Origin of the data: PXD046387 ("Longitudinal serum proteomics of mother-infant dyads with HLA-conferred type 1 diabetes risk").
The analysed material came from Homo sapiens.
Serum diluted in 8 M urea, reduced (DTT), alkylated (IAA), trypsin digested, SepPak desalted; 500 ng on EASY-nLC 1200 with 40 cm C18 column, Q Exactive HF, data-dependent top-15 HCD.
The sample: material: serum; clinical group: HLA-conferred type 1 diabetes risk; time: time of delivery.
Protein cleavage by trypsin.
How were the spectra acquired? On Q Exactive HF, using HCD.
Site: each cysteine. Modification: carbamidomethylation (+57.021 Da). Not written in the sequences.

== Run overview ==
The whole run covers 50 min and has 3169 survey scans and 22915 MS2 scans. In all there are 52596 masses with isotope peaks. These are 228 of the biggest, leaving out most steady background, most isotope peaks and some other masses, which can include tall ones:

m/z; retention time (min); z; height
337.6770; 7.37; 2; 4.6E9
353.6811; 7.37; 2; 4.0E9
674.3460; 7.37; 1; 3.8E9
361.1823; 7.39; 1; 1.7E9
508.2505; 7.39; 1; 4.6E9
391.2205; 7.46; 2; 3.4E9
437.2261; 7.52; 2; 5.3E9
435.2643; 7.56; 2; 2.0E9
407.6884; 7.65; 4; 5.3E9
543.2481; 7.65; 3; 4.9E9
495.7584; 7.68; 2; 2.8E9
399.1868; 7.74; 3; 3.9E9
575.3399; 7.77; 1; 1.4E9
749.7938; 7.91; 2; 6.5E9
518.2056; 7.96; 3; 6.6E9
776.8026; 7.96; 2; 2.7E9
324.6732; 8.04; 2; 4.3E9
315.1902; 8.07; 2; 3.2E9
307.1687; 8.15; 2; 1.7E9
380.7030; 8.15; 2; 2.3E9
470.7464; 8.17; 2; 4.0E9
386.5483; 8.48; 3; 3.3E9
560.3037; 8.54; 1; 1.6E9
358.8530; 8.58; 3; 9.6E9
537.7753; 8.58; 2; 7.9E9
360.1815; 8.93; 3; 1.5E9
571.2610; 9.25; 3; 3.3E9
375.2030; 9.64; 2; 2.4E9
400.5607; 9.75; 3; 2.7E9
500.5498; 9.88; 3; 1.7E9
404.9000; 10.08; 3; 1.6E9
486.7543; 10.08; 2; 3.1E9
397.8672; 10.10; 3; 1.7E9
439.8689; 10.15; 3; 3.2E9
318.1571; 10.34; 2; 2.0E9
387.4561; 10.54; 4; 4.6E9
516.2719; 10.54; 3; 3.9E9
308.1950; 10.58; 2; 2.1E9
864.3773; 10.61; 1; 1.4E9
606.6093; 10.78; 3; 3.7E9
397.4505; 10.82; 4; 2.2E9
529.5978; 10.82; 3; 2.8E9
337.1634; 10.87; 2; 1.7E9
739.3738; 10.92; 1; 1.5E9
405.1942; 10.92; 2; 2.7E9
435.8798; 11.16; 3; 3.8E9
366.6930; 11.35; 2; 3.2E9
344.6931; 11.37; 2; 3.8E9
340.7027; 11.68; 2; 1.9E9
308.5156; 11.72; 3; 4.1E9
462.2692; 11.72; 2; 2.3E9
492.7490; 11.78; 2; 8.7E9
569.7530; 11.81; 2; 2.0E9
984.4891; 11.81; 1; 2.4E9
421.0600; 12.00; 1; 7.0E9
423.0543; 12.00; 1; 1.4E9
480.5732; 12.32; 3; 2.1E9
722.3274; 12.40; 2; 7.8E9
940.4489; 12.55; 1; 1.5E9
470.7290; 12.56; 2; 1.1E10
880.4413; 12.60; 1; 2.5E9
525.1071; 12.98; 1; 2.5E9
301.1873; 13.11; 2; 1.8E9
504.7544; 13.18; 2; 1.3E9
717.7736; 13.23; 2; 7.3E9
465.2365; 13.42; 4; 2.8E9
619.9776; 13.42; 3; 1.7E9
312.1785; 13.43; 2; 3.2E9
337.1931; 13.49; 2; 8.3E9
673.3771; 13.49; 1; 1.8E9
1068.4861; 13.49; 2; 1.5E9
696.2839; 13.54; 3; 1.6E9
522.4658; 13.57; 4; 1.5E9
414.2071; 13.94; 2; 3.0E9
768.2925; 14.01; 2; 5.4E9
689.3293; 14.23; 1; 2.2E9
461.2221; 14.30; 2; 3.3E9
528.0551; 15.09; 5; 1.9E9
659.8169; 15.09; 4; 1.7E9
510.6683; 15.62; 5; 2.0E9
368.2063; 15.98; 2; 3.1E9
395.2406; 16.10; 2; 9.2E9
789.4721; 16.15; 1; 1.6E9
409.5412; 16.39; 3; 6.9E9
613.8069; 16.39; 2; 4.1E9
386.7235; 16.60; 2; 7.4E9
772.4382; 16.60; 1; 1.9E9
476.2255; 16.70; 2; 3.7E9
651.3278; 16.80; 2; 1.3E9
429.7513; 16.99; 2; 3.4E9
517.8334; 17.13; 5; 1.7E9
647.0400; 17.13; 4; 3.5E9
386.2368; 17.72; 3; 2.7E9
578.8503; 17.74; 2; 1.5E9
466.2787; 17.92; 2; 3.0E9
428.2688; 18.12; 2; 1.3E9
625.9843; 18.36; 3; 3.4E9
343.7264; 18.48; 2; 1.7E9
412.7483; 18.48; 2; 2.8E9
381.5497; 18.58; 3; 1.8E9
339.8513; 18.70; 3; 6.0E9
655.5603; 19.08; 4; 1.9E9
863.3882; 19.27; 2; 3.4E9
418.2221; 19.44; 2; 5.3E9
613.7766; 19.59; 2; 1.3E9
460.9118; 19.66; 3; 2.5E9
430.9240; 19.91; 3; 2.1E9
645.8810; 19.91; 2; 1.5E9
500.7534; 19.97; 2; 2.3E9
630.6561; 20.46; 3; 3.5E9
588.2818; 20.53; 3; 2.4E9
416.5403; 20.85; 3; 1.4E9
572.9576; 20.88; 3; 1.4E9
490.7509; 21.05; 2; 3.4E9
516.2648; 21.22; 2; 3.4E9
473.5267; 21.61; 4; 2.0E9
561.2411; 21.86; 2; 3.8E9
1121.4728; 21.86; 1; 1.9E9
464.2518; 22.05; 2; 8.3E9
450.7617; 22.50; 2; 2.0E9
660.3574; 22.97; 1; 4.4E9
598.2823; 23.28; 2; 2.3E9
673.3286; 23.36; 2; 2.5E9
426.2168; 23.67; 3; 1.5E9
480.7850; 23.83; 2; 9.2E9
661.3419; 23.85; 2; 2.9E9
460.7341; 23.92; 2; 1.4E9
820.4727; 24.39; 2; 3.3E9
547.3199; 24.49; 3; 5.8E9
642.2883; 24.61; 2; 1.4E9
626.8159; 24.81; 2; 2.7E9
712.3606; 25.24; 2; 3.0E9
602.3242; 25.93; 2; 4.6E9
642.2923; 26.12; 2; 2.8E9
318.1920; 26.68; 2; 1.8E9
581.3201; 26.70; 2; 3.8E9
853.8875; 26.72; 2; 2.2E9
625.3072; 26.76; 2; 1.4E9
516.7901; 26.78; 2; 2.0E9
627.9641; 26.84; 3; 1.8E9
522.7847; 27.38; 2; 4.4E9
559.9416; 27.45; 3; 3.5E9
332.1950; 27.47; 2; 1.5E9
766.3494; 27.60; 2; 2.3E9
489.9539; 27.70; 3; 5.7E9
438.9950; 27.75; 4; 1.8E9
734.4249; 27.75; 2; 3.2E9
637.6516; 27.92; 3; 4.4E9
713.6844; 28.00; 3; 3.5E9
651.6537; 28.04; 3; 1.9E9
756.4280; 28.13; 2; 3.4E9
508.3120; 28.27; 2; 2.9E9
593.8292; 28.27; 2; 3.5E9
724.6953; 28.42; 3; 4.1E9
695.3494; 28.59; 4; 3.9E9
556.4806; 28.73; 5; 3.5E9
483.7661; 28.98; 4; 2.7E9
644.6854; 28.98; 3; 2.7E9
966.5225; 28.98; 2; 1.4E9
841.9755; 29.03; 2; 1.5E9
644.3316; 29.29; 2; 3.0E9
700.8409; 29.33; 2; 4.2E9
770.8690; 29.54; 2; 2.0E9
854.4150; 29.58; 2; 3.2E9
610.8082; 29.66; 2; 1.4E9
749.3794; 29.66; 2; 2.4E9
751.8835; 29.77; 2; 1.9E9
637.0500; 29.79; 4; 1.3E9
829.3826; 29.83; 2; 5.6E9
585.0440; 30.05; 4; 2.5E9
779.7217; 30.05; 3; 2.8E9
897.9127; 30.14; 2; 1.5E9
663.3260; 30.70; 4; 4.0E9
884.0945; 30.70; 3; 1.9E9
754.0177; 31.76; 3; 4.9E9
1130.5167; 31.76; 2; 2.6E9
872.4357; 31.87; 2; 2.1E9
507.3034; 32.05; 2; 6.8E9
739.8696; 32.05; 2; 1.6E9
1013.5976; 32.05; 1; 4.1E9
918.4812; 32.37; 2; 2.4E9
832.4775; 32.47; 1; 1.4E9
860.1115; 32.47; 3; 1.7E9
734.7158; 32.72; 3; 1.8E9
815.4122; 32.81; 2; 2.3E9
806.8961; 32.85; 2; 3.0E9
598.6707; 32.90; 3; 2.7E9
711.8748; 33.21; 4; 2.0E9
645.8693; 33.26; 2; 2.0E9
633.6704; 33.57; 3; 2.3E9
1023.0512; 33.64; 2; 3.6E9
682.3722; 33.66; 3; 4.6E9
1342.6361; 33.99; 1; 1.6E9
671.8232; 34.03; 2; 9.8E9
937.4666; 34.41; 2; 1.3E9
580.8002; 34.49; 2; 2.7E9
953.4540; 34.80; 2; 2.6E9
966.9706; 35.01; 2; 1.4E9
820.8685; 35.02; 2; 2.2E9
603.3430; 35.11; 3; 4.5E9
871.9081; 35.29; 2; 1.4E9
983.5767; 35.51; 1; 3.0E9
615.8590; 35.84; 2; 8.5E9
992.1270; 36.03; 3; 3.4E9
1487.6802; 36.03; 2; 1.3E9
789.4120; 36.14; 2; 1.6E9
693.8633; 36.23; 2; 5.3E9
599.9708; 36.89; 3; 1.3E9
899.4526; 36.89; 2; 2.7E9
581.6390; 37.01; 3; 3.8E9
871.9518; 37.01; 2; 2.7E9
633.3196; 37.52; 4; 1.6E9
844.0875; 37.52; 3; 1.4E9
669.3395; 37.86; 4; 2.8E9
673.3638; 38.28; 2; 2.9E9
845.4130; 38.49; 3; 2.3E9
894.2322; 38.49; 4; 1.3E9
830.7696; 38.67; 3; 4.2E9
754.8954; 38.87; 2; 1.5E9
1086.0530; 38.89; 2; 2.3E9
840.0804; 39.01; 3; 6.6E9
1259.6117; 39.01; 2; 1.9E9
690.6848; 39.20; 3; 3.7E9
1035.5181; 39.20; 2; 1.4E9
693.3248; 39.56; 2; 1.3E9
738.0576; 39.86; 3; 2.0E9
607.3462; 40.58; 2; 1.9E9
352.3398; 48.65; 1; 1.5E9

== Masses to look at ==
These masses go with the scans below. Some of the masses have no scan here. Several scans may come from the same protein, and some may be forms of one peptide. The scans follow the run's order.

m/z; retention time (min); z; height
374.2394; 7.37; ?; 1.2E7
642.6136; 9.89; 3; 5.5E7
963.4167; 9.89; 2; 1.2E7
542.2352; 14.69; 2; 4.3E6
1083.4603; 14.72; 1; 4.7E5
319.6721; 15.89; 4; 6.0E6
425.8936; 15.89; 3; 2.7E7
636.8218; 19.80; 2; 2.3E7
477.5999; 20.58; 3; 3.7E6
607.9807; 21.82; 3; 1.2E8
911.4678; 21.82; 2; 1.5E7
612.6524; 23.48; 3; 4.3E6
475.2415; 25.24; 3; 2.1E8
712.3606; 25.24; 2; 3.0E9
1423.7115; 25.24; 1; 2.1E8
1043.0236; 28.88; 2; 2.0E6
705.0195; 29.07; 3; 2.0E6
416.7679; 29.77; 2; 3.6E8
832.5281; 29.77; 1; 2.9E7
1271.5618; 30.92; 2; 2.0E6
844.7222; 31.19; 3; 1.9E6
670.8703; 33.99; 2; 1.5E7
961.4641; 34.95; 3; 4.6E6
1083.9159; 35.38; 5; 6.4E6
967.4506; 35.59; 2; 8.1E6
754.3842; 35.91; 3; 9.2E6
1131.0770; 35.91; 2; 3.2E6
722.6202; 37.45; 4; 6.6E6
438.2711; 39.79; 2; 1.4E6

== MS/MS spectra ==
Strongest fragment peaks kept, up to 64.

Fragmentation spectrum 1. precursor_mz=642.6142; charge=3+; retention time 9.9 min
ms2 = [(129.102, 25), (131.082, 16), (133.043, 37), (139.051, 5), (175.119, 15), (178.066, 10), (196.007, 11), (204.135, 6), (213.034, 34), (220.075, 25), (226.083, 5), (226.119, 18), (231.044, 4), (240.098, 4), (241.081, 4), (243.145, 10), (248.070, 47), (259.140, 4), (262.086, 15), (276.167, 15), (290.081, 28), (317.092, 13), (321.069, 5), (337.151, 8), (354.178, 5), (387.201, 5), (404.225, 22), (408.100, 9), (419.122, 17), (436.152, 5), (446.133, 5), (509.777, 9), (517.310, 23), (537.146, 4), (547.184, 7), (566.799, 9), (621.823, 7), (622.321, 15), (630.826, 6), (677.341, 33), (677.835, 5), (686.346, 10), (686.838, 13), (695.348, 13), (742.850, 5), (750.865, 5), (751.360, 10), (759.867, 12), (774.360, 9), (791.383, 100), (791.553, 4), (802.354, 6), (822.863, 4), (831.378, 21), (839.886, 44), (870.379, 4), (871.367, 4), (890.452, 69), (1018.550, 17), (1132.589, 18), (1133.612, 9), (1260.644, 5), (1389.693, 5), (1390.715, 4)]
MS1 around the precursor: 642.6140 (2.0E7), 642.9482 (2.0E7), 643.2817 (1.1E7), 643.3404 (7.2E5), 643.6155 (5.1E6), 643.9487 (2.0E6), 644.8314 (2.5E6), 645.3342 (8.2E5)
Fragment annotation: 175.119 [y1 +R] | 276.167 [y2 +T] | 404.225 [y3 +Q] | 517.310 [y4 +L] | 677.341 [y5 +C] | 791.383 [y6 +N] | 890.452 [y7 +V] | 1018.550 [y8 +K] | 509.777 [y8^2] | 1132.589 [y9 +N] | 566.799 [y9^2] | 1260.644 [y10 +Q] | 630.826 [y10^2] | 1389.693 [y11 +E] | 695.348 [y11^2] | 759.867 [y12^2 +E] | 839.886 [y13^2 +C] | 248.070 [b2 +SC] | 408.100 [b3 +C] | 537.146 [b4 +E] | 259.140 [y2-NH3] | 387.201 [y3-NH3] | 774.360 [y6-NH3] | 621.823 [y10-H2O^2] | 622.321 [y10-NH3^2] | 686.346 [y11-H2O^2] | 686.838 [y11-NH3^2] | 750.865 [y12-H2O^2] | 751.360 [y12-NH3^2] | 831.378 [y13-NH3^2] | 220.075 [a2] | 243.145 [internal-NK] | 262.086 [internal-CE-CO] | 290.081 [internal-CE] | 321.069 [internal-CC] | 419.122 [internal-CEE] | 547.184 [internal-CEEQ] | 133.043 [immonium C(cam)]
Peptide call: SCCEEQNKVNCLQTR
Estimated confidence: almost certain
Other possibilities: none
From: Afamin (AFM, P43652)

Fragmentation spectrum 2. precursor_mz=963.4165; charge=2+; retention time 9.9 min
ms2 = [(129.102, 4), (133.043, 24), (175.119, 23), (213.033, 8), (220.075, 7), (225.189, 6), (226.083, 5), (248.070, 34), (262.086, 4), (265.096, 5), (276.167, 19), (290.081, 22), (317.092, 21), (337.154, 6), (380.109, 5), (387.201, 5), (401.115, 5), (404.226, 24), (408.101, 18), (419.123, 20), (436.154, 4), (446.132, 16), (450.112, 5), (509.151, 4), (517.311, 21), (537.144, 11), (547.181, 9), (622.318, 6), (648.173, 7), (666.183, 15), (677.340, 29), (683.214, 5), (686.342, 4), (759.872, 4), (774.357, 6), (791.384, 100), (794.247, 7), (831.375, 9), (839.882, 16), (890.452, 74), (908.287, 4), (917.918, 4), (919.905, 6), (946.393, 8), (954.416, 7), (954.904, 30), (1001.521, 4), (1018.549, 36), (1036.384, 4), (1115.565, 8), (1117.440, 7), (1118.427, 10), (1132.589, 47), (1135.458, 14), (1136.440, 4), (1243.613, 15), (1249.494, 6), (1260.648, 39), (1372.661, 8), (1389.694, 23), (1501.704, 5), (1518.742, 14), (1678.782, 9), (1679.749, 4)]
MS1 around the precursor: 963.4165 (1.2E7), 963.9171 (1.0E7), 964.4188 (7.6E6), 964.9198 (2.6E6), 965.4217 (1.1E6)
The same neutral mass as scan 1, in a different charge state and at about the same time. The peaks in common include that scan's y6, y7, y8, y9, y10, y11, y12^2 and y13^2.
Fragment annotation: 175.119 [y1 +R] | 276.167 [y2 +T] | 404.226 [y3 +Q] | 517.311 [y4 +L] | 677.340 [y5 +C] | 791.384 [y6 +N] | 890.452 [y7 +V] | 1018.549 [y8 +K] | 1132.589 [y9 +N] | 1260.648 [y10 +Q] | 1389.694 [y11 +E] | 1518.742 [y12 +E] | 759.872 [y12^2] | 1678.782 [y13 +C] | 839.882 [y13^2] | 919.905 [y14^2 +C] | 248.070 [b2 +SC] | 408.101 [b3 +C] | 537.144 [b4 +E] | 666.183 [b5 +E] | 794.247 [b6 +Q] | 908.287 [b7 +N] | 1036.384 [b8 +K] | 1135.458 [b9 +V] | 1249.494 [b10 +N] | 387.201 [y3-NH3] | 774.357 [y6-NH3] | 1001.521 [y8-NH3] | 1115.565 [y9-NH3] | 1243.613 [y10-NH3] | 622.318 [y10-NH3^2] | 1372.661 [y11-NH3] | 686.342 [y11-H2O^2] | 1501.704 [y12-NH3] | 831.375 [y13-NH3^2] | 648.173 [b5-H2O] | 1117.440 [b9-H2O] | 1118.427 [b9-NH3] | 220.075 [a2] | 380.109 [a3] | 509.151 [a4] | 954.416 [p-H2O^2] | 954.904 [p-NH3^2] | 262.086 [internal-CE-CO] | 290.081 [internal-CE] | 401.115 [internal-CEE-H2O] | 419.123 [internal-CEE] | 450.112 [internal-CCE] | 547.181 [internal-CEEQ] | 133.043 [immonium C(cam)]
Peptide call: SCCEEQNKVNCLQTR
Estimated confidence: almost certain
Other possibilities: none
From: Afamin (AFM, P43652)

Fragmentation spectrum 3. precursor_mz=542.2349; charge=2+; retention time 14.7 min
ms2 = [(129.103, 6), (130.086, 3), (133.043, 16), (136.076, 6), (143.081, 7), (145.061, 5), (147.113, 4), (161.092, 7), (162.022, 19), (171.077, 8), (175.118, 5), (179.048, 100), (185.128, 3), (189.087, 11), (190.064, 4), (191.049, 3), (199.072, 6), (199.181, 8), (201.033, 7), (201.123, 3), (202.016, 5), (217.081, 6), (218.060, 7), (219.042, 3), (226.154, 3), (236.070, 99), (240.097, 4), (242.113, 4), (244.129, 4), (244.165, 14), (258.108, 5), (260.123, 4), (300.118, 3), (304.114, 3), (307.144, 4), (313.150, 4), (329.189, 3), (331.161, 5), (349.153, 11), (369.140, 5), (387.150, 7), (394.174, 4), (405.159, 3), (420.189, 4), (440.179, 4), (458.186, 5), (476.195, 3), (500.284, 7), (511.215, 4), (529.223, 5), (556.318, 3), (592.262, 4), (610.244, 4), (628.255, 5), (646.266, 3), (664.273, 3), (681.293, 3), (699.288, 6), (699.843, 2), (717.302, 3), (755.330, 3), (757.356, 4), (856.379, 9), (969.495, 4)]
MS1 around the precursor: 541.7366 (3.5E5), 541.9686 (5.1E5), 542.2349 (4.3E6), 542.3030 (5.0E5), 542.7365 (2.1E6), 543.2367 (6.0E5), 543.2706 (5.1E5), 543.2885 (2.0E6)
Fragment annotation: 179.048 [y1 +C] | 236.070 [y2 +G] | 349.153 [y3 +L] | 420.189 [y4 +A] | 189.087 [b2 +ST] | 405.159 [b4 +SE] | 664.273 [b7 +STA] | 218.060 [y2-H2O] | 171.077 [b2-H2O] | 258.108 [b3-H2O] | 387.150 [b4-H2O] | 646.266 [b7-H2O] | 717.302 [b8-H2O] | 161.092 [a2] | 143.081 [internal-AA] | 185.128 [internal-AL] | 199.072 [internal-SE-H2O] | 217.081 [internal-SE] | 242.113 [internal-STA-H2O] | 244.129 [internal-TAA] | 260.123 [internal-STA] | 304.114 [internal-SES] | 331.161 [internal-STAA] | 133.043 [immonium C(cam)]
Peptide call: STSESTAALGC
Estimated confidence: almost certain
Other possibilities: none
From: Immunoglobulin heavy constant gamma 2 (IGHG2, P01859) (or a close relative)

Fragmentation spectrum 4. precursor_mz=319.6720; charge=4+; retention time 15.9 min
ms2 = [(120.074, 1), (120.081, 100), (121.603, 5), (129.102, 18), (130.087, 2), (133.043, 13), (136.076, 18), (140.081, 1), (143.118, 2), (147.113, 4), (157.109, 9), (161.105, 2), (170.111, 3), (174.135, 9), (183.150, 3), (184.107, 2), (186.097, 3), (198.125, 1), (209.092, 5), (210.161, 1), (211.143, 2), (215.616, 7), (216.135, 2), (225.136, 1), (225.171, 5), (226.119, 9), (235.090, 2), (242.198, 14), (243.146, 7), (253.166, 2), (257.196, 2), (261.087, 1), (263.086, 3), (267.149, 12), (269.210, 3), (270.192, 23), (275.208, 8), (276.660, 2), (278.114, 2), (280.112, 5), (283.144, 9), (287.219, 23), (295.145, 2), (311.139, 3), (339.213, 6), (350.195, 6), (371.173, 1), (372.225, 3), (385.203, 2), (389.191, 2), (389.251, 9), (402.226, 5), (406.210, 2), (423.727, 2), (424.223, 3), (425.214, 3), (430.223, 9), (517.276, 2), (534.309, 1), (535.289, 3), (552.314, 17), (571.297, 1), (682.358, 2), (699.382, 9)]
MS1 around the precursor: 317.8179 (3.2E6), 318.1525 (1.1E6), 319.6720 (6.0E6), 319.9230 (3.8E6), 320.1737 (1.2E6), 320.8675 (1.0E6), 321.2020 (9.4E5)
Fragment annotation: 147.113 [y1 +K] | 275.208 [y2 +K] | 389.251 [y3 +N] | 552.314 [y4 +Y] | 276.660 [y4^2] | 699.382 [y5 +F] | 350.195 [y5^2] | 423.727 [y6^2 +F] | 270.192 [b2 +RL] | 430.223 [b3 +C] | 215.616 [b3^2] | 129.102 [y1-H2O] | 130.087 [y1-NH3] | 257.196 [y2-H2O] | 372.225 [y3-NH3] | 535.289 [y4-NH3] | 682.358 [y5-NH3] | 253.166 [b2-NH3] | 242.198 [a2] | 402.226 [a3] | 243.146 [internal-NK] | 267.149 [internal-FF-CO] | 278.114 [internal-YN] | 283.144 [internal-FY-CO] | 295.145 [internal-FF] | 311.139 [internal-FY] | 406.210 [internal-YNK] | 120.081 [immonium F] | 133.043 [immonium C(cam)] | 136.076 [immonium Y]
Peptide call: RLCFFYNKK
Estimated confidence: almost certain
Other possibilities: none
From: Afamin (AFM, P43652)

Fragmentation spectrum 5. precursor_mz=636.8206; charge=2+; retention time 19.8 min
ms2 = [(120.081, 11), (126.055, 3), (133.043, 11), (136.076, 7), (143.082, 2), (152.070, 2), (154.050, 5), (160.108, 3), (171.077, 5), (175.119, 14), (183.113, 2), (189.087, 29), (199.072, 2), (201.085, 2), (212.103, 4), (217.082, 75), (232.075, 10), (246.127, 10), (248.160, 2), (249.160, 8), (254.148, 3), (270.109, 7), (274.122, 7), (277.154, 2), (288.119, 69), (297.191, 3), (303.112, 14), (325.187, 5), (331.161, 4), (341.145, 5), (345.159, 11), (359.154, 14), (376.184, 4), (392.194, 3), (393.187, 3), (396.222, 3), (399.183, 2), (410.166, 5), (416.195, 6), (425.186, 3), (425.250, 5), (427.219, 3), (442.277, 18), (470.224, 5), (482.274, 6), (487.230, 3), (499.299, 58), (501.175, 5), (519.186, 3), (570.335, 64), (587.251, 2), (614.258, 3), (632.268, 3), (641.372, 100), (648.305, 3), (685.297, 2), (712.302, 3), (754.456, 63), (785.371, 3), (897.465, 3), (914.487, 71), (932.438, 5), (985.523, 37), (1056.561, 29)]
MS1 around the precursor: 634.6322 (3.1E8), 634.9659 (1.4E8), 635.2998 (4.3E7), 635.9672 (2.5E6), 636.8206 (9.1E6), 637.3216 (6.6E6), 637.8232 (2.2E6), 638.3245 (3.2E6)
Fragment annotation: 175.119 [y1 +R] | 442.277 [y4 +PGI] | 499.299 [y5 +G] | 570.335 [y6 +A] | 641.372 [y7 +A] | 754.456 [y8 +L] | 914.487 [y9 +C] | 985.523 [y10 +A] | 1056.561 [y11 +A] | 217.082 [b2 +SE] | 288.119 [b3 +A] | 359.154 [b4 +A] | 519.186 [b5 +C] | 632.268 [b6 +L] | 425.250 [y4-NH3] | 482.274 [y5-NH3] | 897.465 [y9-NH3] | 199.072 [b2-H2O] | 270.109 [b3-H2O] | 341.145 [b4-H2O] | 501.175 [b5-H2O] | 614.258 [b6-H2O] | 685.297 [b7-H2O] | 189.087 [a2] | 331.161 [a4] | 143.082 [internal-AA] | 201.085 [internal-EA] | 212.103 [internal-GPG] | 232.075 [internal-AC] | 246.127 [internal-CL-CO] | 274.122 [internal-CL] | 303.112 [internal-AAC] | 325.187 [internal-GPGI] | 345.159 [internal-ACL] | 416.195 [internal-AACL] | 133.043 [immonium C(cam)]
Peptide call: SEAACLAAGPGIR
Estimated confidence: almost certain
Other possibilities: none
From: Attractin (ATRN, O75882)

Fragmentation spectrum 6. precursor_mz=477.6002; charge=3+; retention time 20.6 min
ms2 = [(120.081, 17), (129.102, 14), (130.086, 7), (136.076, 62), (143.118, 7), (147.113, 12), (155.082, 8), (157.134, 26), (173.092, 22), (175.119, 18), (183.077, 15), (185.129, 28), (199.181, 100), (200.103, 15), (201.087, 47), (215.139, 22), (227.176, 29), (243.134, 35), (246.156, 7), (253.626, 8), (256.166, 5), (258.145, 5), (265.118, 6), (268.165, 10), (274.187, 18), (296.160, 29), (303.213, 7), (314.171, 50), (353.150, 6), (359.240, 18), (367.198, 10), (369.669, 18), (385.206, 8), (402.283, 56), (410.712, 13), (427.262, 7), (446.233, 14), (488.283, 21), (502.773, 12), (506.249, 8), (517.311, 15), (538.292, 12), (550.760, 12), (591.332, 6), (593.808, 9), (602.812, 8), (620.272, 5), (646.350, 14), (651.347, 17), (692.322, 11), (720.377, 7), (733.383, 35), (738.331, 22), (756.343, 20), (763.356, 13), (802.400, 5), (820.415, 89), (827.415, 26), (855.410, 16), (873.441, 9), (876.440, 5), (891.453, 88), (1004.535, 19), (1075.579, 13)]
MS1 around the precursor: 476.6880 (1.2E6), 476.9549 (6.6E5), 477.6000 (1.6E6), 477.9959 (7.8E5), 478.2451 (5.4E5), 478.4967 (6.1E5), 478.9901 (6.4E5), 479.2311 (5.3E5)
Fragment annotation: 147.113 [y1 +K] | 303.213 [y2 +R] | 402.283 [y3 +V] | 517.311 [y4 +D] | 646.350 [y5 +E] | 733.383 [y6 +S] | 367.198 [y6^2] | 820.415 [y7 +S] | 410.712 [y7^2] | 891.453 [y8 +A] | 446.233 [y8^2] | 1004.535 [y9 +L] | 502.773 [y9^2] | 1075.579 [y10 +A] | 538.292 [y10^2] | 602.812 [y11^2 +E] | 227.176 [b2 +IL] | 427.262 [b4 +EA] | 129.102 [y1-H2O] | 130.086 [y1-NH3] | 802.400 [y7-H2O] | 873.441 [y8-H2O] | 593.808 [y11-H2O^2] | 199.181 [a2] | 157.134 [internal-AL-CO] | 173.092 [internal-EA-CO] | 183.077 [internal-EA-H2O] | 185.129 [internal-AL] | 201.087 [internal-EA] | 215.139 [internal-LE-CO] | 243.134 [internal-LE] | 256.166 [internal-ALA] | 296.160 [internal-LEA-H2O] | 314.171 [internal-LEA] | 385.206 [internal-EALA]
Peptide call: ILEALASSEDVRK
Estimated confidence: almost certain
Other possibilities: none
From: Leucyl-cystinyl aminopeptidase (LNPEP, Q9UIQ6)

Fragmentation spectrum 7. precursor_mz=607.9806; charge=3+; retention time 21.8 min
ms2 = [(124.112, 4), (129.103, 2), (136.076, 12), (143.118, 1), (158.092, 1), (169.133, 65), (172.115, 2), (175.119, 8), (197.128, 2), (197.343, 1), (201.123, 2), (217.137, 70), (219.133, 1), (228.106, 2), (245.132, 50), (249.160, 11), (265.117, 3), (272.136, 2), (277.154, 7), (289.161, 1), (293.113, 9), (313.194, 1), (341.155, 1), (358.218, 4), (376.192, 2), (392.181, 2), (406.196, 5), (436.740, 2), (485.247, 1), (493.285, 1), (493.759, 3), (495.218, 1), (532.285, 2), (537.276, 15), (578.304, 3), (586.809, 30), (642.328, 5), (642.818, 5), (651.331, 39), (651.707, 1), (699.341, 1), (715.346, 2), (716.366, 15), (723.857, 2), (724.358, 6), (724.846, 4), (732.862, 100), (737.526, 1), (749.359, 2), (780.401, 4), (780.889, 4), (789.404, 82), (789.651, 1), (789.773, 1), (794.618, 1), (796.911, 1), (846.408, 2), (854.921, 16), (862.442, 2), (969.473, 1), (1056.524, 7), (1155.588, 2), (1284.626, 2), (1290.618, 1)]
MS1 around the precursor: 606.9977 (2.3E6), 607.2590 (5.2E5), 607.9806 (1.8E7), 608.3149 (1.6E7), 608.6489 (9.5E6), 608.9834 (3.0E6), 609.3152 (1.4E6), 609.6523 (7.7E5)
Fragment annotation: 175.119 [y1 +R] | 289.161 [y2 +N] | 376.192 [y3 +S] | 532.285 [y5 +GV] | 716.366 [y7 +PS] | 436.740 [y8^2 +R] | 493.759 [y9^2 +N] | 537.276 [y10^2 +S] | 586.809 [y11^2 +V] | 651.331 [y12^2 +E] | 732.862 [y13^2 +Y] | 789.404 [y14^2 +I] | 854.921 [y15^2 +M] | 245.132 [b2 +LM] | 358.218 [b3 +I] | 158.092 [y1-NH3] | 272.136 [y2-NH3] | 699.341 [y7-NH3] | 485.247 [y9-NH3^2] | 1056.524 [y10-NH3] | 1155.588 [y11-NH3] | 1284.626 [y12-NH3] | 642.328 [y12-H2O^2] | 642.818 [y12-NH3^2] | 723.857 [y13-H2O^2] | 780.401 [y14-H2O^2] | 780.889 [y14-NH3^2] | 846.408 [y15-NH3^2] | 217.137 [a2] | 249.160 [internal-IY-CO] | 265.117 [internal-YE-CO] | 277.154 [internal-IY] | 293.113 [internal-YE] | 392.181 [internal-YEV] | 406.196 [internal-IYE] | 136.076 [immonium Y]
Peptide call: LMIYEVSNRPSGVSNR
Estimated confidence: almost certain
Other possibilities: none
From: Immunoglobulin lambda variable 2-14 (IGLV2-14, P01704)

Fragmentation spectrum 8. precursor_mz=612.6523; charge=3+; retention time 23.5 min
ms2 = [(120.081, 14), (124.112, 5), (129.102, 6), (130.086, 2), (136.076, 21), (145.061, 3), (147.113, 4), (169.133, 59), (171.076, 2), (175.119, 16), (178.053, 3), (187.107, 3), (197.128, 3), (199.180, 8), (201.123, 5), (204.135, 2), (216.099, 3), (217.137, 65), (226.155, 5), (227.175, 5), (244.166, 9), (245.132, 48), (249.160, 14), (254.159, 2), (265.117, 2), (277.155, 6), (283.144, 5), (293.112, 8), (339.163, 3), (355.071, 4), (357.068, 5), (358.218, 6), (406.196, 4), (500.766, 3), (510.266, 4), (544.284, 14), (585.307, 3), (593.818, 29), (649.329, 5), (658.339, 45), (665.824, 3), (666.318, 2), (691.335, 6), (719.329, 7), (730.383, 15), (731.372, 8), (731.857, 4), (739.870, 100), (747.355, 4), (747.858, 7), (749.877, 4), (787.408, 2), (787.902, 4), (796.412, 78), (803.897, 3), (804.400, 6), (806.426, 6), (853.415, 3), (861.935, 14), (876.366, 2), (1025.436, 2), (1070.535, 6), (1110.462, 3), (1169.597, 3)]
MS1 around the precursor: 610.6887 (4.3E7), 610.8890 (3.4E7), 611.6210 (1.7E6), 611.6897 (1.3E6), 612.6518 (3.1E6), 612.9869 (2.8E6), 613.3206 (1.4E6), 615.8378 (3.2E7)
Fragment annotation: 175.119 [y1 +R] | 500.766 [y9^2] | 544.284 [y10^2 +S] | 593.818 [y11^2 +V] | 658.339 [y12^2 +E] | 739.870 [y13^2 +Y] | 796.412 [y14^2 +I] | 861.935 [y15^2 +M] | 245.132 [b2 +LM] | 358.218 [b3 +I] | 1070.535 [y10-NH3] | 1169.597 [y11-NH3] | 585.307 [y11-NH3^2] | 649.329 [y12-H2O^2] | 787.408 [y14-H2O^2] | 787.902 [y14-NH3^2] | 853.415 [y15-NH3^2] | 731.372 [b6-H2O] | 217.137 [a2] | 145.061 [internal-SG] | 187.107 [internal-VS] | 249.160 [internal-IY-CO] | 265.117 [internal-YE-CO] | 277.155 [internal-IY] | 293.112 [internal-YE] | 406.196 [internal-IYE] | 136.076 [immonium Y]
Peptide call: LMIYEVSNR(+14.02)PSGVSNR
Estimated confidence: about even
Other possibilities: LMIYEVSNRPSGVSNR(+14.02) [less likely]
These differ only in where the modification sits.
From: Immunoglobulin lambda variable 2-14 (IGLV2-14, P01704), if the peptide is right

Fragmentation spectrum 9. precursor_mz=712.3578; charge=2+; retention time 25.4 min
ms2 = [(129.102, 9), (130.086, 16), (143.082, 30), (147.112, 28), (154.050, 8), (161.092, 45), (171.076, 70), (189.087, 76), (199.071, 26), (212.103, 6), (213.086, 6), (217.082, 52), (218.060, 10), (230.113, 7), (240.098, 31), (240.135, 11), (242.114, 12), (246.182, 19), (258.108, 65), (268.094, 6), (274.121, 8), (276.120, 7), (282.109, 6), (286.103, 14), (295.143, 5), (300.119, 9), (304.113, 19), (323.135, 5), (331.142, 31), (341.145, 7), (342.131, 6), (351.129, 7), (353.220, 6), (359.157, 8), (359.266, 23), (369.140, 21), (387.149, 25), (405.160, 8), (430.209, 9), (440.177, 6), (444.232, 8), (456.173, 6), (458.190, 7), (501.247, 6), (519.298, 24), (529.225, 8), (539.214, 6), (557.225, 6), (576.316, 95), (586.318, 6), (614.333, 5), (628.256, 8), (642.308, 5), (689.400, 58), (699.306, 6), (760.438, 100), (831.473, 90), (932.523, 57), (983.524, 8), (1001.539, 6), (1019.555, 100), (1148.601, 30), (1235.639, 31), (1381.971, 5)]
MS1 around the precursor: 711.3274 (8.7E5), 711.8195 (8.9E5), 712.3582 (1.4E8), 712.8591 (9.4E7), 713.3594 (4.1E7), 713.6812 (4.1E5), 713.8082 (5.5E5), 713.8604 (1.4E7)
Relative to scan 3, this peptide measures about 340.25 Da heavier. Shared peaks include scan 3's b2 and b4. Moved by the same mass: that scan's y1 to 519.298 (y4 here), y2 to 576.316 (y5 here), y3 to 689.400 (y6 here), y4 to 760.438 (y7 here).
Fragment annotation: 147.112 [y1 +K] | 246.182 [y2 +V] | 359.266 [y3 +L] | 519.298 [y4 +C] | 576.316 [y5 +G] | 689.400 [y6 +L] | 760.438 [y7 +A] | 831.473 [y8 +A] | 932.523 [y9 +T] | 1019.555 [y10 +S] | 1148.601 [y11 +E] | 1235.639 [y12 +S] | 189.087 [b2 +ST] | 276.120 [b3 +S] | 405.160 [b4 +E] | 129.102 [y1-H2O] | 130.086 [y1-NH3] | 1001.539 [y10-H2O] | 171.076 [b2-H2O] | 258.108 [b3-H2O] | 387.149 [b4-H2O] | 161.092 [a2] | 143.082 [internal-AA] | 199.071 [internal-SE-H2O] | 217.082 [internal-SE] | 218.060 [internal-GC] | 274.121 [internal-CL] | 286.103 [internal-SES-H2O] | 304.113 [internal-SES] | 331.142 [internal-LGC] | 430.209 [internal-GCLV]
Peptide call: STSESTAALGCLVK
Estimated confidence: almost certain
Other possibilities: none
From: Immunoglobulin heavy constant gamma 2 (IGHG2, P01859) (or a close relative)

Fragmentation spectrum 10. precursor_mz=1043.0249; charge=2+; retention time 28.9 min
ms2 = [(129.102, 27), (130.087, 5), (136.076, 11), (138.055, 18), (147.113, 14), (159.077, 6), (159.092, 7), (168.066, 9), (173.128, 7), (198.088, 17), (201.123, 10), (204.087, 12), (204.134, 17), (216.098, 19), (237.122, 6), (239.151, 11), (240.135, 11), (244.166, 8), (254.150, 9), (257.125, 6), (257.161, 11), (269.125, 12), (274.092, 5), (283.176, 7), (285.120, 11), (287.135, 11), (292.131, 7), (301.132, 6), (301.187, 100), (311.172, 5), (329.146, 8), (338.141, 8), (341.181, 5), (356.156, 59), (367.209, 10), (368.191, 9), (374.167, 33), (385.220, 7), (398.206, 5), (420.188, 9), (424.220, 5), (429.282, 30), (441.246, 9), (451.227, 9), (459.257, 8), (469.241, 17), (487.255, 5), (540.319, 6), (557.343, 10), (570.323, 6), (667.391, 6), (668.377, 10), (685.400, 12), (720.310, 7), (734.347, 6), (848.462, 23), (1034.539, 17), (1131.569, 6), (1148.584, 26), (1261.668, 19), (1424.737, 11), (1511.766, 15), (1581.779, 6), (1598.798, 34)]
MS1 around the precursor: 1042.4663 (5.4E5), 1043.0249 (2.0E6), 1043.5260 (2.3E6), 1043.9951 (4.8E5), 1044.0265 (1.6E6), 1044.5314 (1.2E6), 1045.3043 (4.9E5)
Fragment annotation: 147.113 [y1 +K] | 204.134 [y2 +G] | 301.187 [y3 +P] | 429.282 [y4 +K] | 557.343 [y5 +Q] | 685.400 [y6 +Q] | 848.462 [y7 +Y] | 1034.539 [y8 +W] | 1148.584 [y9 +N] | 1261.668 [y10 +L] | 1424.737 [y11 +Y] | 1511.766 [y12 +S] | 1598.798 [y13 +S] | 159.077 [b2 +AS] | 287.135 [b3 +Q] | 374.167 [b4 +S] | 487.255 [b5 +I] | 129.102 [y1-H2O] | 130.087 [y1-NH3] | 283.176 [y3-H2O] | 540.319 [y5-NH3] | 668.377 [y6-NH3] | 1581.779 [y13-NH3] | 269.125 [b3-H2O] | 356.156 [b4-H2O] | 469.241 [b5-H2O] | 459.257 [a5] | 173.128 [internal-SI-CO] | 198.088 [internal-SQ-H2O] | 201.123 [internal-SI] | 216.098 [internal-SQ] | 257.125 [internal-QQ] | 257.161 [internal-QK] | 292.131 [internal-YQ] | 301.132 [internal-NW] | 385.220 [internal-QQK] | 420.188 [internal-YQQ] | 136.076 [immonium Y] | 159.092 [immonium W]
Peptide call: ASQSISSYLNWYQQKPGK
Estimated confidence: almost certain
Other possibilities: none
From: Immunoglobulin kappa variable 1-39 (IGKV1-39, P01597)

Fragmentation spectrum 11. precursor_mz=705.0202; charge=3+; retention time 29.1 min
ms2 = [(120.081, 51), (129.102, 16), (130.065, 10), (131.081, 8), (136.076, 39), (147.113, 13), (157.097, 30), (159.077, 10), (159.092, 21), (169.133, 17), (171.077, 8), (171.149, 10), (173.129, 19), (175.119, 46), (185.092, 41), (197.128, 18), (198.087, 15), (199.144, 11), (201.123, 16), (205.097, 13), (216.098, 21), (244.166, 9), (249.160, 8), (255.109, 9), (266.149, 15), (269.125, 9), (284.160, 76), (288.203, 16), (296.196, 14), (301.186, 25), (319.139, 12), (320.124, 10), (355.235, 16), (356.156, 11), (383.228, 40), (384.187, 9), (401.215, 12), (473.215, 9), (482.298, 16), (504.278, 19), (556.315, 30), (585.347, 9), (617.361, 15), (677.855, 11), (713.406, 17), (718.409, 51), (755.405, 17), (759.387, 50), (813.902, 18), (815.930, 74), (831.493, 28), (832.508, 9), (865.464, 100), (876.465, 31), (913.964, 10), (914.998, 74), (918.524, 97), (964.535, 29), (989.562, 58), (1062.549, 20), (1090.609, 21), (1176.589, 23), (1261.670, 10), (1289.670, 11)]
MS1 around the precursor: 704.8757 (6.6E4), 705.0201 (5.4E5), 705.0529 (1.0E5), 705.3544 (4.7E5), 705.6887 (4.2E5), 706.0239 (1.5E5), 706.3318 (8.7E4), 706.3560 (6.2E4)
Fragment annotation: none made
Peptide call: no peptide assigned

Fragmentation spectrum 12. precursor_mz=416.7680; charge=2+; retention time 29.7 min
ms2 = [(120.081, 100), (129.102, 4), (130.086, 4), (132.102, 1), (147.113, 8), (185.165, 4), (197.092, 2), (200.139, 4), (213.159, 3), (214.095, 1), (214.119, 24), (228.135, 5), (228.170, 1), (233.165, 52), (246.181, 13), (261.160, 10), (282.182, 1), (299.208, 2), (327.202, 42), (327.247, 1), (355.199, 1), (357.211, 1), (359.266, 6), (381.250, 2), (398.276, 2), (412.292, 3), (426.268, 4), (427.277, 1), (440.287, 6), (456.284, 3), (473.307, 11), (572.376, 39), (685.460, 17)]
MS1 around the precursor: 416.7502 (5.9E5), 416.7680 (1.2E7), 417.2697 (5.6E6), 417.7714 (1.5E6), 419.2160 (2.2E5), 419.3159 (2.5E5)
Fragment annotation: 147.113 [y1 +K] | 246.181 [y2 +V] | 359.266 [y3 +L] | 473.307 [y4 +N] | 572.376 [y5 +V] | 685.460 [y6 +L] | 261.160 [b2 +FL] | 129.102 [y1-H2O] | 130.086 [y1-NH3] | 228.170 [y2-H2O] | 456.284 [y4-NH3] | 233.165 [a2] | 185.165 [internal-LV-CO] | 200.139 [internal-NL-CO] | 213.159 [internal-LV] | 214.119 [internal-VN] | 228.135 [internal-NL] | 327.202 [internal-LVN] | 426.268 [internal-VNLV] | 440.287 [internal-LVNL] | 120.081 [immonium F]
Peptide call: FLVNLVK
Estimated confidence: almost certain
Other possibilities: none
From: Afamin (AFM, P43652)

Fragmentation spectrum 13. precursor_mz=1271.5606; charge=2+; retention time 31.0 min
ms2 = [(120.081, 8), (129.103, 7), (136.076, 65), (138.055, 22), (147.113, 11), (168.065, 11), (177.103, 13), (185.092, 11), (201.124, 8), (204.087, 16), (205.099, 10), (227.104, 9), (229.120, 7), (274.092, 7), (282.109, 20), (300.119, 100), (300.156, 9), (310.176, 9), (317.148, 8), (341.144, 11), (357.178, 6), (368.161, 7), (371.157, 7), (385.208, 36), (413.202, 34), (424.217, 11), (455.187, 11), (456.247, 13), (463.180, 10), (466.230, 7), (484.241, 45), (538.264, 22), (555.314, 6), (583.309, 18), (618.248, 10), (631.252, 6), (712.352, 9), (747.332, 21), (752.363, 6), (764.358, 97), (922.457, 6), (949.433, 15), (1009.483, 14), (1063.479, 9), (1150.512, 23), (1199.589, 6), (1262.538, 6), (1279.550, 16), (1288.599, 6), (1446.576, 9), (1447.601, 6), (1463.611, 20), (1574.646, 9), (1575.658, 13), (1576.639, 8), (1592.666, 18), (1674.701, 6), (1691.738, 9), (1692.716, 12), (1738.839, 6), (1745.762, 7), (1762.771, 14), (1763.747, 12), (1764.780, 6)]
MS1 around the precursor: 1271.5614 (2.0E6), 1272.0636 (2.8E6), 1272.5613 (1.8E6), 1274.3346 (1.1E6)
Fragment annotation: 147.113 [y1 +K] | 310.176 [y2 +Y] | 424.217 [y3 +N] | 538.264 [y4 +N] | 764.358 [y6 +PE] | 949.433 [y8 +GQ] | 1063.479 [y9 +N] | 1150.512 [y10 +S] | 1279.550 [y11 +E] | 205.099 [b2 +GF] | 368.161 [b3 +Y] | 129.103 [y1-H2O] | 747.332 [y6-NH3] | 1762.771 [y15-H2O] | 1763.747 [y15-NH3] | 631.252 [b6-H2O] | 177.103 [a2] | 185.092 [internal-PS] | 201.124 [internal-IS] | 227.104 [internal-PE] | 229.120 [internal-VE] | 282.109 [internal-PSD(-18.01)] | 341.144 [internal-PEN] | 455.187 [internal-PENN] | 618.248 [internal-PENNY] | 120.081 [immonium F] | 136.076 [immonium Y]
Peptide call: GFYPSD(-18.01)ISVEWESNGQPENNYK
Estimated confidence: about even
Other possibilities: GFYPS(-18.01)DISVEWESNGQPENNYK [less likely]; GFYPSDIS(-18.01)VEWESNGQPENNYK [less likely]; GFYPSDISVE(-18.01)WESNGQPENNYK [less likely]
These differ only in where the modification sits.
From: Immunoglobulin heavy constant gamma 2 (IGHG2, P01859)

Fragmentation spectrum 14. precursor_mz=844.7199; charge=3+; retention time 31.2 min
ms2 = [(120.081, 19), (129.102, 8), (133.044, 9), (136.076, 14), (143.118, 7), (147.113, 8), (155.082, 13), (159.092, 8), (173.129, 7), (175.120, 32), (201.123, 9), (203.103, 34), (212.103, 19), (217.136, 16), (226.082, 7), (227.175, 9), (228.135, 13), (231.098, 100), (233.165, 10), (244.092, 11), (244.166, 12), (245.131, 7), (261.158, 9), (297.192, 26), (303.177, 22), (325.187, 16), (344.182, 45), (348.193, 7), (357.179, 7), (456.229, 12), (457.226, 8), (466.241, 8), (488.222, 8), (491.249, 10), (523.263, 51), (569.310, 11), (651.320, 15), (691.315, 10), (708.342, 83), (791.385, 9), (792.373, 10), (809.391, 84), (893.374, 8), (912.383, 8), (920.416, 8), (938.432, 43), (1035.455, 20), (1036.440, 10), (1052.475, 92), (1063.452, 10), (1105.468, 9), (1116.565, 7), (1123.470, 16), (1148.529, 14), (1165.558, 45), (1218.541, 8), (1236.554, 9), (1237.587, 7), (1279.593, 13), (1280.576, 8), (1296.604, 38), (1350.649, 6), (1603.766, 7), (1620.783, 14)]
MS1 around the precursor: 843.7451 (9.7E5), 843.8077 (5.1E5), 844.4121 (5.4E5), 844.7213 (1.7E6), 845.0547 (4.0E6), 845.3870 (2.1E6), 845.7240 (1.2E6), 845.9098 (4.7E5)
Fragment annotation: 175.120 [y1 +R] | 303.177 [y2 +Q] | 466.241 [y3 +Y] | 523.263 [y4 +G] | 651.320 [y5 +Q] | 708.342 [y6 +G] | 809.391 [y7 +T] | 938.432 [y8 +E] | 1052.475 [y9 +N] | 1165.558 [y10 +L] | 1296.604 [y11 +M] | 1620.783 [y15] | 231.098 [b2 +TE] | 344.182 [b3 +L] | 491.249 [b4 +F] | 912.383 [b8] | 1123.470 [b11 +PGG] | 1236.554 [b12 +I] | 691.315 [y6-NH3] | 791.385 [y7-H2O] | 920.416 [y8-H2O] | 1035.455 [y9-NH3] | 1148.529 [y10-NH3] | 1603.766 [y15-NH3] | 1105.468 [b11-H2O] | 1218.541 [b12-H2O] | 203.103 [a2] | 155.082 [internal-PG] | 212.103 [internal-PGG] | 217.136 [internal-IM-CO] | 226.082 [internal-NE-H2O] | 228.135 [internal-LN] | 233.165 [internal-LF-CO] | 244.092 [internal-NE] | 245.131 [internal-IM] | 261.158 [internal-LF] | 325.187 [internal-PGGI] | 348.193 [internal-LFS] | 357.179 [internal-LNE] | 456.229 [internal-PGGIM] | 569.310 [internal-PGGIML] | 120.081 [immonium F] | 133.044 [immonium C(cam)] | 136.076 [immonium Y]
Peptide call: TELFSSSCPGGIMLNETGQGYQR
Estimated confidence: almost certain
Other possibilities: none
From: Apolipoprotein M (APOM, O95445)

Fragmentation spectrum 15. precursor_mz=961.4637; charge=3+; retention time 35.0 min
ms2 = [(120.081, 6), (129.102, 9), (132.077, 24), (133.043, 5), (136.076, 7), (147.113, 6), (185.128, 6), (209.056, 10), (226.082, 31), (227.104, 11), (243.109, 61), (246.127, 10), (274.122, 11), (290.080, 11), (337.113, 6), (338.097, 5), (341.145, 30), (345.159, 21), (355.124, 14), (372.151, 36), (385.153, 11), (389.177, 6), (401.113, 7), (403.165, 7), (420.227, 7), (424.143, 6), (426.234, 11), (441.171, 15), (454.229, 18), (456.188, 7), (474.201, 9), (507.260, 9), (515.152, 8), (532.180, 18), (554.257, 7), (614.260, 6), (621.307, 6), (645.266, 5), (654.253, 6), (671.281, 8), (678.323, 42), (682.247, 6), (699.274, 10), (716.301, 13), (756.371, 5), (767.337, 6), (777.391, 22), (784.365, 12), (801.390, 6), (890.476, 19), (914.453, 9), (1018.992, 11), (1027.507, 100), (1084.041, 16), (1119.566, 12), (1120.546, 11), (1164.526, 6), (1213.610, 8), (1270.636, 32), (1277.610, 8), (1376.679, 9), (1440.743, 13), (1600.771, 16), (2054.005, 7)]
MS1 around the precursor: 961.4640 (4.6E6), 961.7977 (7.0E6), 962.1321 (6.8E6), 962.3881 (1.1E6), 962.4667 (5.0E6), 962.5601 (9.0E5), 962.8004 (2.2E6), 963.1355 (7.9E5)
Fragment annotation: 147.113 [y1 +K] | 420.227 [y3 +CL] | 507.260 [y4 +S] | 621.307 [y5 +N] | 678.323 [y6 +G] | 777.391 [y7 +V] | 890.476 [y8 +L] | 1213.610 [y10 +WH] | 1270.636 [y11 +G] | 1440.743 [y13 +GI] | 1600.771 [y14 +C] | 914.453 [y16^2 +NI] | 2054.005 [y18 +PE] | 1027.507 [y18^2] | 1084.041 [y19^2 +L] | 1119.566 [y20^2 +A] | 243.109 [b2 +NQ] | 372.151 [b3 +E] | 532.180 [b4 +C] | 645.266 [b5 +I] | 716.301 [b6 +A] | 129.102 [y1-H2O] | 1018.992 [y18-NH3^2] | 226.082 [b2-NH3] | 355.124 [b3-NH3] | 515.152 [b4-NH3] | 699.274 [b6-NH3] | 185.128 [internal-IA] | 227.104 [internal-PE] | 246.127 [internal-CI-CO] | 274.122 [internal-CI] | 290.080 [internal-EC] | 341.145 [internal-PEN] | 345.159 [internal-CIA] | 385.153 [internal-ECI-H2O] | 403.165 [internal-ECI] | 454.229 [internal-LPEN] | 474.201 [internal-ECIA] | 614.260 [internal-PENIC] | 671.281 [internal-PENICG] | 133.043 [immonium C(cam)]
Peptide call: NQECIALPENICGIGWHLVGNSCLK
Estimated confidence: almost certain
Other possibilities: none
From: Attractin (ATRN, O75882)

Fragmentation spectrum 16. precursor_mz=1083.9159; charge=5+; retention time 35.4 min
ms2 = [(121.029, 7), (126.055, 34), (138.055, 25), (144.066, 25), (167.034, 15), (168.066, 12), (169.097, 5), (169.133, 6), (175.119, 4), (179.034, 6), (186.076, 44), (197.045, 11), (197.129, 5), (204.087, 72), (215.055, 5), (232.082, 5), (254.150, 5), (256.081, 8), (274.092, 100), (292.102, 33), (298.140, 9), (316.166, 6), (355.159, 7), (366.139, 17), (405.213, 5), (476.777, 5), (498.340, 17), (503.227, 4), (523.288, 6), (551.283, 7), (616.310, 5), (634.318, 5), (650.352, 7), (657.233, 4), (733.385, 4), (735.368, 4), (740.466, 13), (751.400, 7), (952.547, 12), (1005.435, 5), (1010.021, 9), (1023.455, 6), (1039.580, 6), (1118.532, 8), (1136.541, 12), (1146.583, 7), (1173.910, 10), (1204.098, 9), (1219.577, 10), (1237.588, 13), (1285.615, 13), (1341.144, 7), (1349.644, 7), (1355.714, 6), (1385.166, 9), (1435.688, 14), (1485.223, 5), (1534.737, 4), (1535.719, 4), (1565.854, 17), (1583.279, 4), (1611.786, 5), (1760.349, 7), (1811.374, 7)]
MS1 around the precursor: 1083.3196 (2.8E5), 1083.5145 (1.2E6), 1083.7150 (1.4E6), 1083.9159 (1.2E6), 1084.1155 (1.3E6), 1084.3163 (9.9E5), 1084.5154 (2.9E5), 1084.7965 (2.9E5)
Fragment annotation: none made
Peptide call: unknown

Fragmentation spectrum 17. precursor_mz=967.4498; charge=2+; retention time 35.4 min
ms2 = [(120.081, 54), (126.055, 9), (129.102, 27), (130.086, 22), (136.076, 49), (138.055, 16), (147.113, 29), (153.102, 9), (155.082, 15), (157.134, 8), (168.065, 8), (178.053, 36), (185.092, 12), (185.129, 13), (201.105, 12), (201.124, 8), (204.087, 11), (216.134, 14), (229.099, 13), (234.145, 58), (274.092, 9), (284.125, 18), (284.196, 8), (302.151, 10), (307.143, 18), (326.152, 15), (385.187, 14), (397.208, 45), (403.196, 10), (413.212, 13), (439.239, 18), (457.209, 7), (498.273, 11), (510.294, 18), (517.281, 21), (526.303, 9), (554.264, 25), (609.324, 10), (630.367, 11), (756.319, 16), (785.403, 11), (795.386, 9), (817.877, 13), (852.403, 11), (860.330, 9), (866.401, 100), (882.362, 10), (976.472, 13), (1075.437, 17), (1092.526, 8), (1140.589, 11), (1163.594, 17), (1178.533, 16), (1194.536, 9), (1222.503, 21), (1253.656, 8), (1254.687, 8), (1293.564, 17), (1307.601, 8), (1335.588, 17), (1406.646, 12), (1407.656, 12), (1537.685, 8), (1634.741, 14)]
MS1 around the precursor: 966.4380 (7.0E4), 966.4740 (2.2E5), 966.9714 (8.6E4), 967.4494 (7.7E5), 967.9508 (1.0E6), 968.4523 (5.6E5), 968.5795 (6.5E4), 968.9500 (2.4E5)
Fragment annotation: 147.113 [y1 +K] | 234.145 [y2 +S] | 510.294 [y4 +LY] | 976.472 [y8] | 1178.533 [y10 +SD] | 1293.564 [y11 +D] | 1406.646 [y12 +L] | 1634.741 [y14 +PM] | 817.877 [y14^2] | 866.401 [y15^2 +P] | 397.208 [b4] | 1537.685 [b14] | 129.102 [y1-H2O] | 130.086 [y1-NH3] | 216.134 [y2-H2O] | 185.092 [b2-H2O] | 201.105 [internal-PM-CO] | 229.099 [internal-PM] | 326.152 [internal-PPM] | 439.239 [internal-PPML] | 457.209 [internal-PMLD] | 554.264 [internal-PPMLD] | 120.081 [immonium F] | 136.076 [immonium Y] | 1407.656 [y12 13C]
Peptide call: TTPPMLDSDGS(+27.99)FFLYSK
Estimated confidence: more likely than not
Other possibilities: none
From: Immunoglobulin heavy constant gamma 2 (IGHG2, P01859) (or a close relative), if the peptide is right

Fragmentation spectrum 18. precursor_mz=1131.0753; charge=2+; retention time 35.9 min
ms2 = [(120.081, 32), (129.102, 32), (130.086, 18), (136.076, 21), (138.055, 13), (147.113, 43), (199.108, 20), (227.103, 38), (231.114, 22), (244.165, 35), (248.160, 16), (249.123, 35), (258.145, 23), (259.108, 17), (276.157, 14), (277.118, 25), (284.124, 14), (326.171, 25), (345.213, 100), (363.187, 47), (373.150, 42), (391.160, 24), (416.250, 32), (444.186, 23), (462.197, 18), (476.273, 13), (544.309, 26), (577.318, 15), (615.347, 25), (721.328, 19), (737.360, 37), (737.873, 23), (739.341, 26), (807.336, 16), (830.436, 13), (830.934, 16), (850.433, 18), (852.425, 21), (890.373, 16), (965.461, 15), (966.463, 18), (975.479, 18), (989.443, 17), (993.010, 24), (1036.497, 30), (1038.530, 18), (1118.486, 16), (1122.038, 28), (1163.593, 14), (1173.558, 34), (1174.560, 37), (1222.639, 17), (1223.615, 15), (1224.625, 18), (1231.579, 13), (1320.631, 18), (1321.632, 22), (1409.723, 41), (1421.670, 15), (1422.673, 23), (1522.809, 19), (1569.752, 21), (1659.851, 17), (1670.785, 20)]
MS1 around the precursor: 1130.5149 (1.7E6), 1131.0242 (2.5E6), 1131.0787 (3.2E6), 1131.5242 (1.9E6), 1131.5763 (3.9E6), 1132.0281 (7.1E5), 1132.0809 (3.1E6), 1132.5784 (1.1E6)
Fragment annotation: 147.113 [y1 +K] | 248.160 [y2 +T] | 345.213 [y3 +P] | 416.250 [y4 +A] | 544.309 [y6 +GA] | 615.347 [y7 +A] | 1409.723 [y13] | 1522.809 [y14 +L] | 1659.851 [y15 +H] | 830.436 [y15^2] | 993.010 [y18^2 +PEV] | 277.118 [b2 +EF] | 739.341 [b6] | 852.425 [b7 +L] | 129.102 [y1-H2O] | 130.086 [y1-NH3] | 259.108 [b2-H2O] | 721.328 [b6-H2O] | 249.123 [a2] | 326.171 [internal-PEV] | 120.081 [immonium F] | 136.076 [immonium Y] | 830.934 [y15^2 13C]
Peptide call: EFPEVHLGQWYFIAGAAPTK
Estimated confidence: almost certain
Other possibilities: none
From: Apolipoprotein M (APOM, O95445)
Further peaks fit a co-eluting peptide: EFNAETFTFHADICTLSEK (2+), giving 276.157 [y2] | 363.187 [y3] | 391.160 [b3] | 462.197 [b4] | 476.273 [y4] | 577.318 [y5] | 850.433 [y7] | 965.461 [y8] | 1036.497 [y9] | 1173.558 [y10] | 1320.631 [y11] | 1421.670 [y12]

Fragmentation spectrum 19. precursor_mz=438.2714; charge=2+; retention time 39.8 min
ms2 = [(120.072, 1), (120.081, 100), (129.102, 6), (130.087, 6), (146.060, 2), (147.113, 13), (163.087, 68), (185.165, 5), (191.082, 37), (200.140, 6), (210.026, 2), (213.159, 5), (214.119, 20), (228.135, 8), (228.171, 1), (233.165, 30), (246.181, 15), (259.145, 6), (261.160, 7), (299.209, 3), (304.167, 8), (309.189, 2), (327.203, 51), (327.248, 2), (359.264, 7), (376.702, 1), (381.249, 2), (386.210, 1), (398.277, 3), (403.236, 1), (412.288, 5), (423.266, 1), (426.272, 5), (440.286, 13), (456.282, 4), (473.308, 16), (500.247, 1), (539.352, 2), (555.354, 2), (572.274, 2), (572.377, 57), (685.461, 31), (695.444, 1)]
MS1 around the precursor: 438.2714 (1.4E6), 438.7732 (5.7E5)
Against scan 12, the neutral mass is about 43.01 Da heavier. The peaks in common include that scan's y1, y2, y3, y4, y5 and y6. Shifted by that mass: scan 12's b2 to 304.167.
Fragment annotation: 147.113 [y1 +K] | 246.181 [y2 +V] | 359.264 [y3 +L] | 473.308 [y4 +N] | 572.377 [y5 +V] | 685.461 [y6 +L] | 191.082 [b1 +(+43.01)-F] | 304.167 [b2 +L] | 403.236 [b3 +V] | 129.102 [y1-H2O] | 130.087 [y1-NH3] | 228.171 [y2-H2O] | 456.282 [y4-NH3] | 555.354 [y5-NH3] | 500.247 [b4-NH3] | 163.087 [a1] | 185.165 [internal-LV-CO] | 200.140 [internal-NL-CO] | 213.159 [internal-LV] | 214.119 [internal-VN] | 228.135 [internal-NL] | 327.203 [internal-LVN] | 426.272 [internal-VNLV] | 440.286 [internal-LVNL] | 120.081 [immonium F]
Peptide call: (+43.01)-FLVNLVK
Estimated confidence: highly likely
Other possibilities: none
From: Afamin (AFM, P43652)

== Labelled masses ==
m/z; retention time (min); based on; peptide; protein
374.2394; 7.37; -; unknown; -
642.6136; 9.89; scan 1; SCCEEQNKVNCLQTR; AFM
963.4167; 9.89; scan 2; SCCEEQNKVNCLQTR; AFM
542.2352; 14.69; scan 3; STSESTAALGC; IGHG2 (or a close relative)
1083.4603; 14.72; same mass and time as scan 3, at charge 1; STSESTAALGC; IGHG2 (or a close relative)
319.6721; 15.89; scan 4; RLCFFYNKK; AFM
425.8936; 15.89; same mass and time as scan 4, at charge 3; RLCFFYNKK; AFM
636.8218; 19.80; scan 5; SEAACLAAGPGIR; ATRN
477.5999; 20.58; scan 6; ILEALASSEDVRK; LNPEP
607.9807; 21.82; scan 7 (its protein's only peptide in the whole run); LMIYEVSNRPSGVSNR; IGLV2-14 (rests on one peptide)
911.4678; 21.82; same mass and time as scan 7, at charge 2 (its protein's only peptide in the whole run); LMIYEVSNRPSGVSNR; IGLV2-14 (rests on one peptide)
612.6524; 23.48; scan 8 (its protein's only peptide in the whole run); LMIYEVSNR(+14.02)PSGVSNR (only a guess); IGLV2-14, if the peptide is right (rests on one peptide)
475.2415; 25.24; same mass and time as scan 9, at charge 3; STSESTAALGCLVK; IGHG2 (or a close relative)
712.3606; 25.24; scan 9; STSESTAALGCLVK; IGHG2 (or a close relative)
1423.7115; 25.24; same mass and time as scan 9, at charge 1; STSESTAALGCLVK; IGHG2 (or a close relative)
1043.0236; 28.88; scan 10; ASQSISSYLNWYQQKPGK; IGKV1-39
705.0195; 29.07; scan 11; unknown; -
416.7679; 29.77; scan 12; FLVNLVK; AFM
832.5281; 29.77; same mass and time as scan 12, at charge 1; FLVNLVK; AFM
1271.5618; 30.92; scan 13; GFYPSD(-18.01)ISVEWESNGQPENNYK (site uncertain); IGHG2
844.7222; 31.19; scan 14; TELFSSSCPGGIMLNETGQGYQR; APOM
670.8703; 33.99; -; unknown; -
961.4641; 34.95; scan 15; NQECIALPENICGIGWHLVGNSCLK; ATRN
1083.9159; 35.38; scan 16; unknown; -
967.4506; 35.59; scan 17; TTPPMLDSDGS(+27.99)FFLYSK (uncertain); IGHG2 (or a close relative), if the peptide is right
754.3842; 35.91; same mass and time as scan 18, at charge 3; EFPEVHLGQWYFIAGAAPTK; APOM
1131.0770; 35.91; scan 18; EFPEVHLGQWYFIAGAAPTK; APOM
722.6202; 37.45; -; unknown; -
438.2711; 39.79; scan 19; (+43.01)-FLVNLVK; AFM

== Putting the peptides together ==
- Scans 1, 2, 4, 12 and 19: 3 peptides of Afamin (AFM, P43652). These scans cover residues 122-130, 191-205 and 550-556 of its 599 residues.
- Scans 3, 9 and 13: 3 peptides of Immunoglobulin heavy constant gamma 2 (IGHG2, P01859). These scans cover residues 17-30 and 250-271 of its 395 residues. 2 of the peptides could also come from a close relative. Scan 17 may belong here too.
- Scans 5 and 15: 2 peptides of Attractin (ATRN, O75882). These scans cover residues 653-665 and 777-801 of its 1429 residues.
- Scans 14 and 18: 2 peptides of Apolipoprotein M (APOM, O95445). These scans cover residues 38-57 and 121-143 of its 188 residues.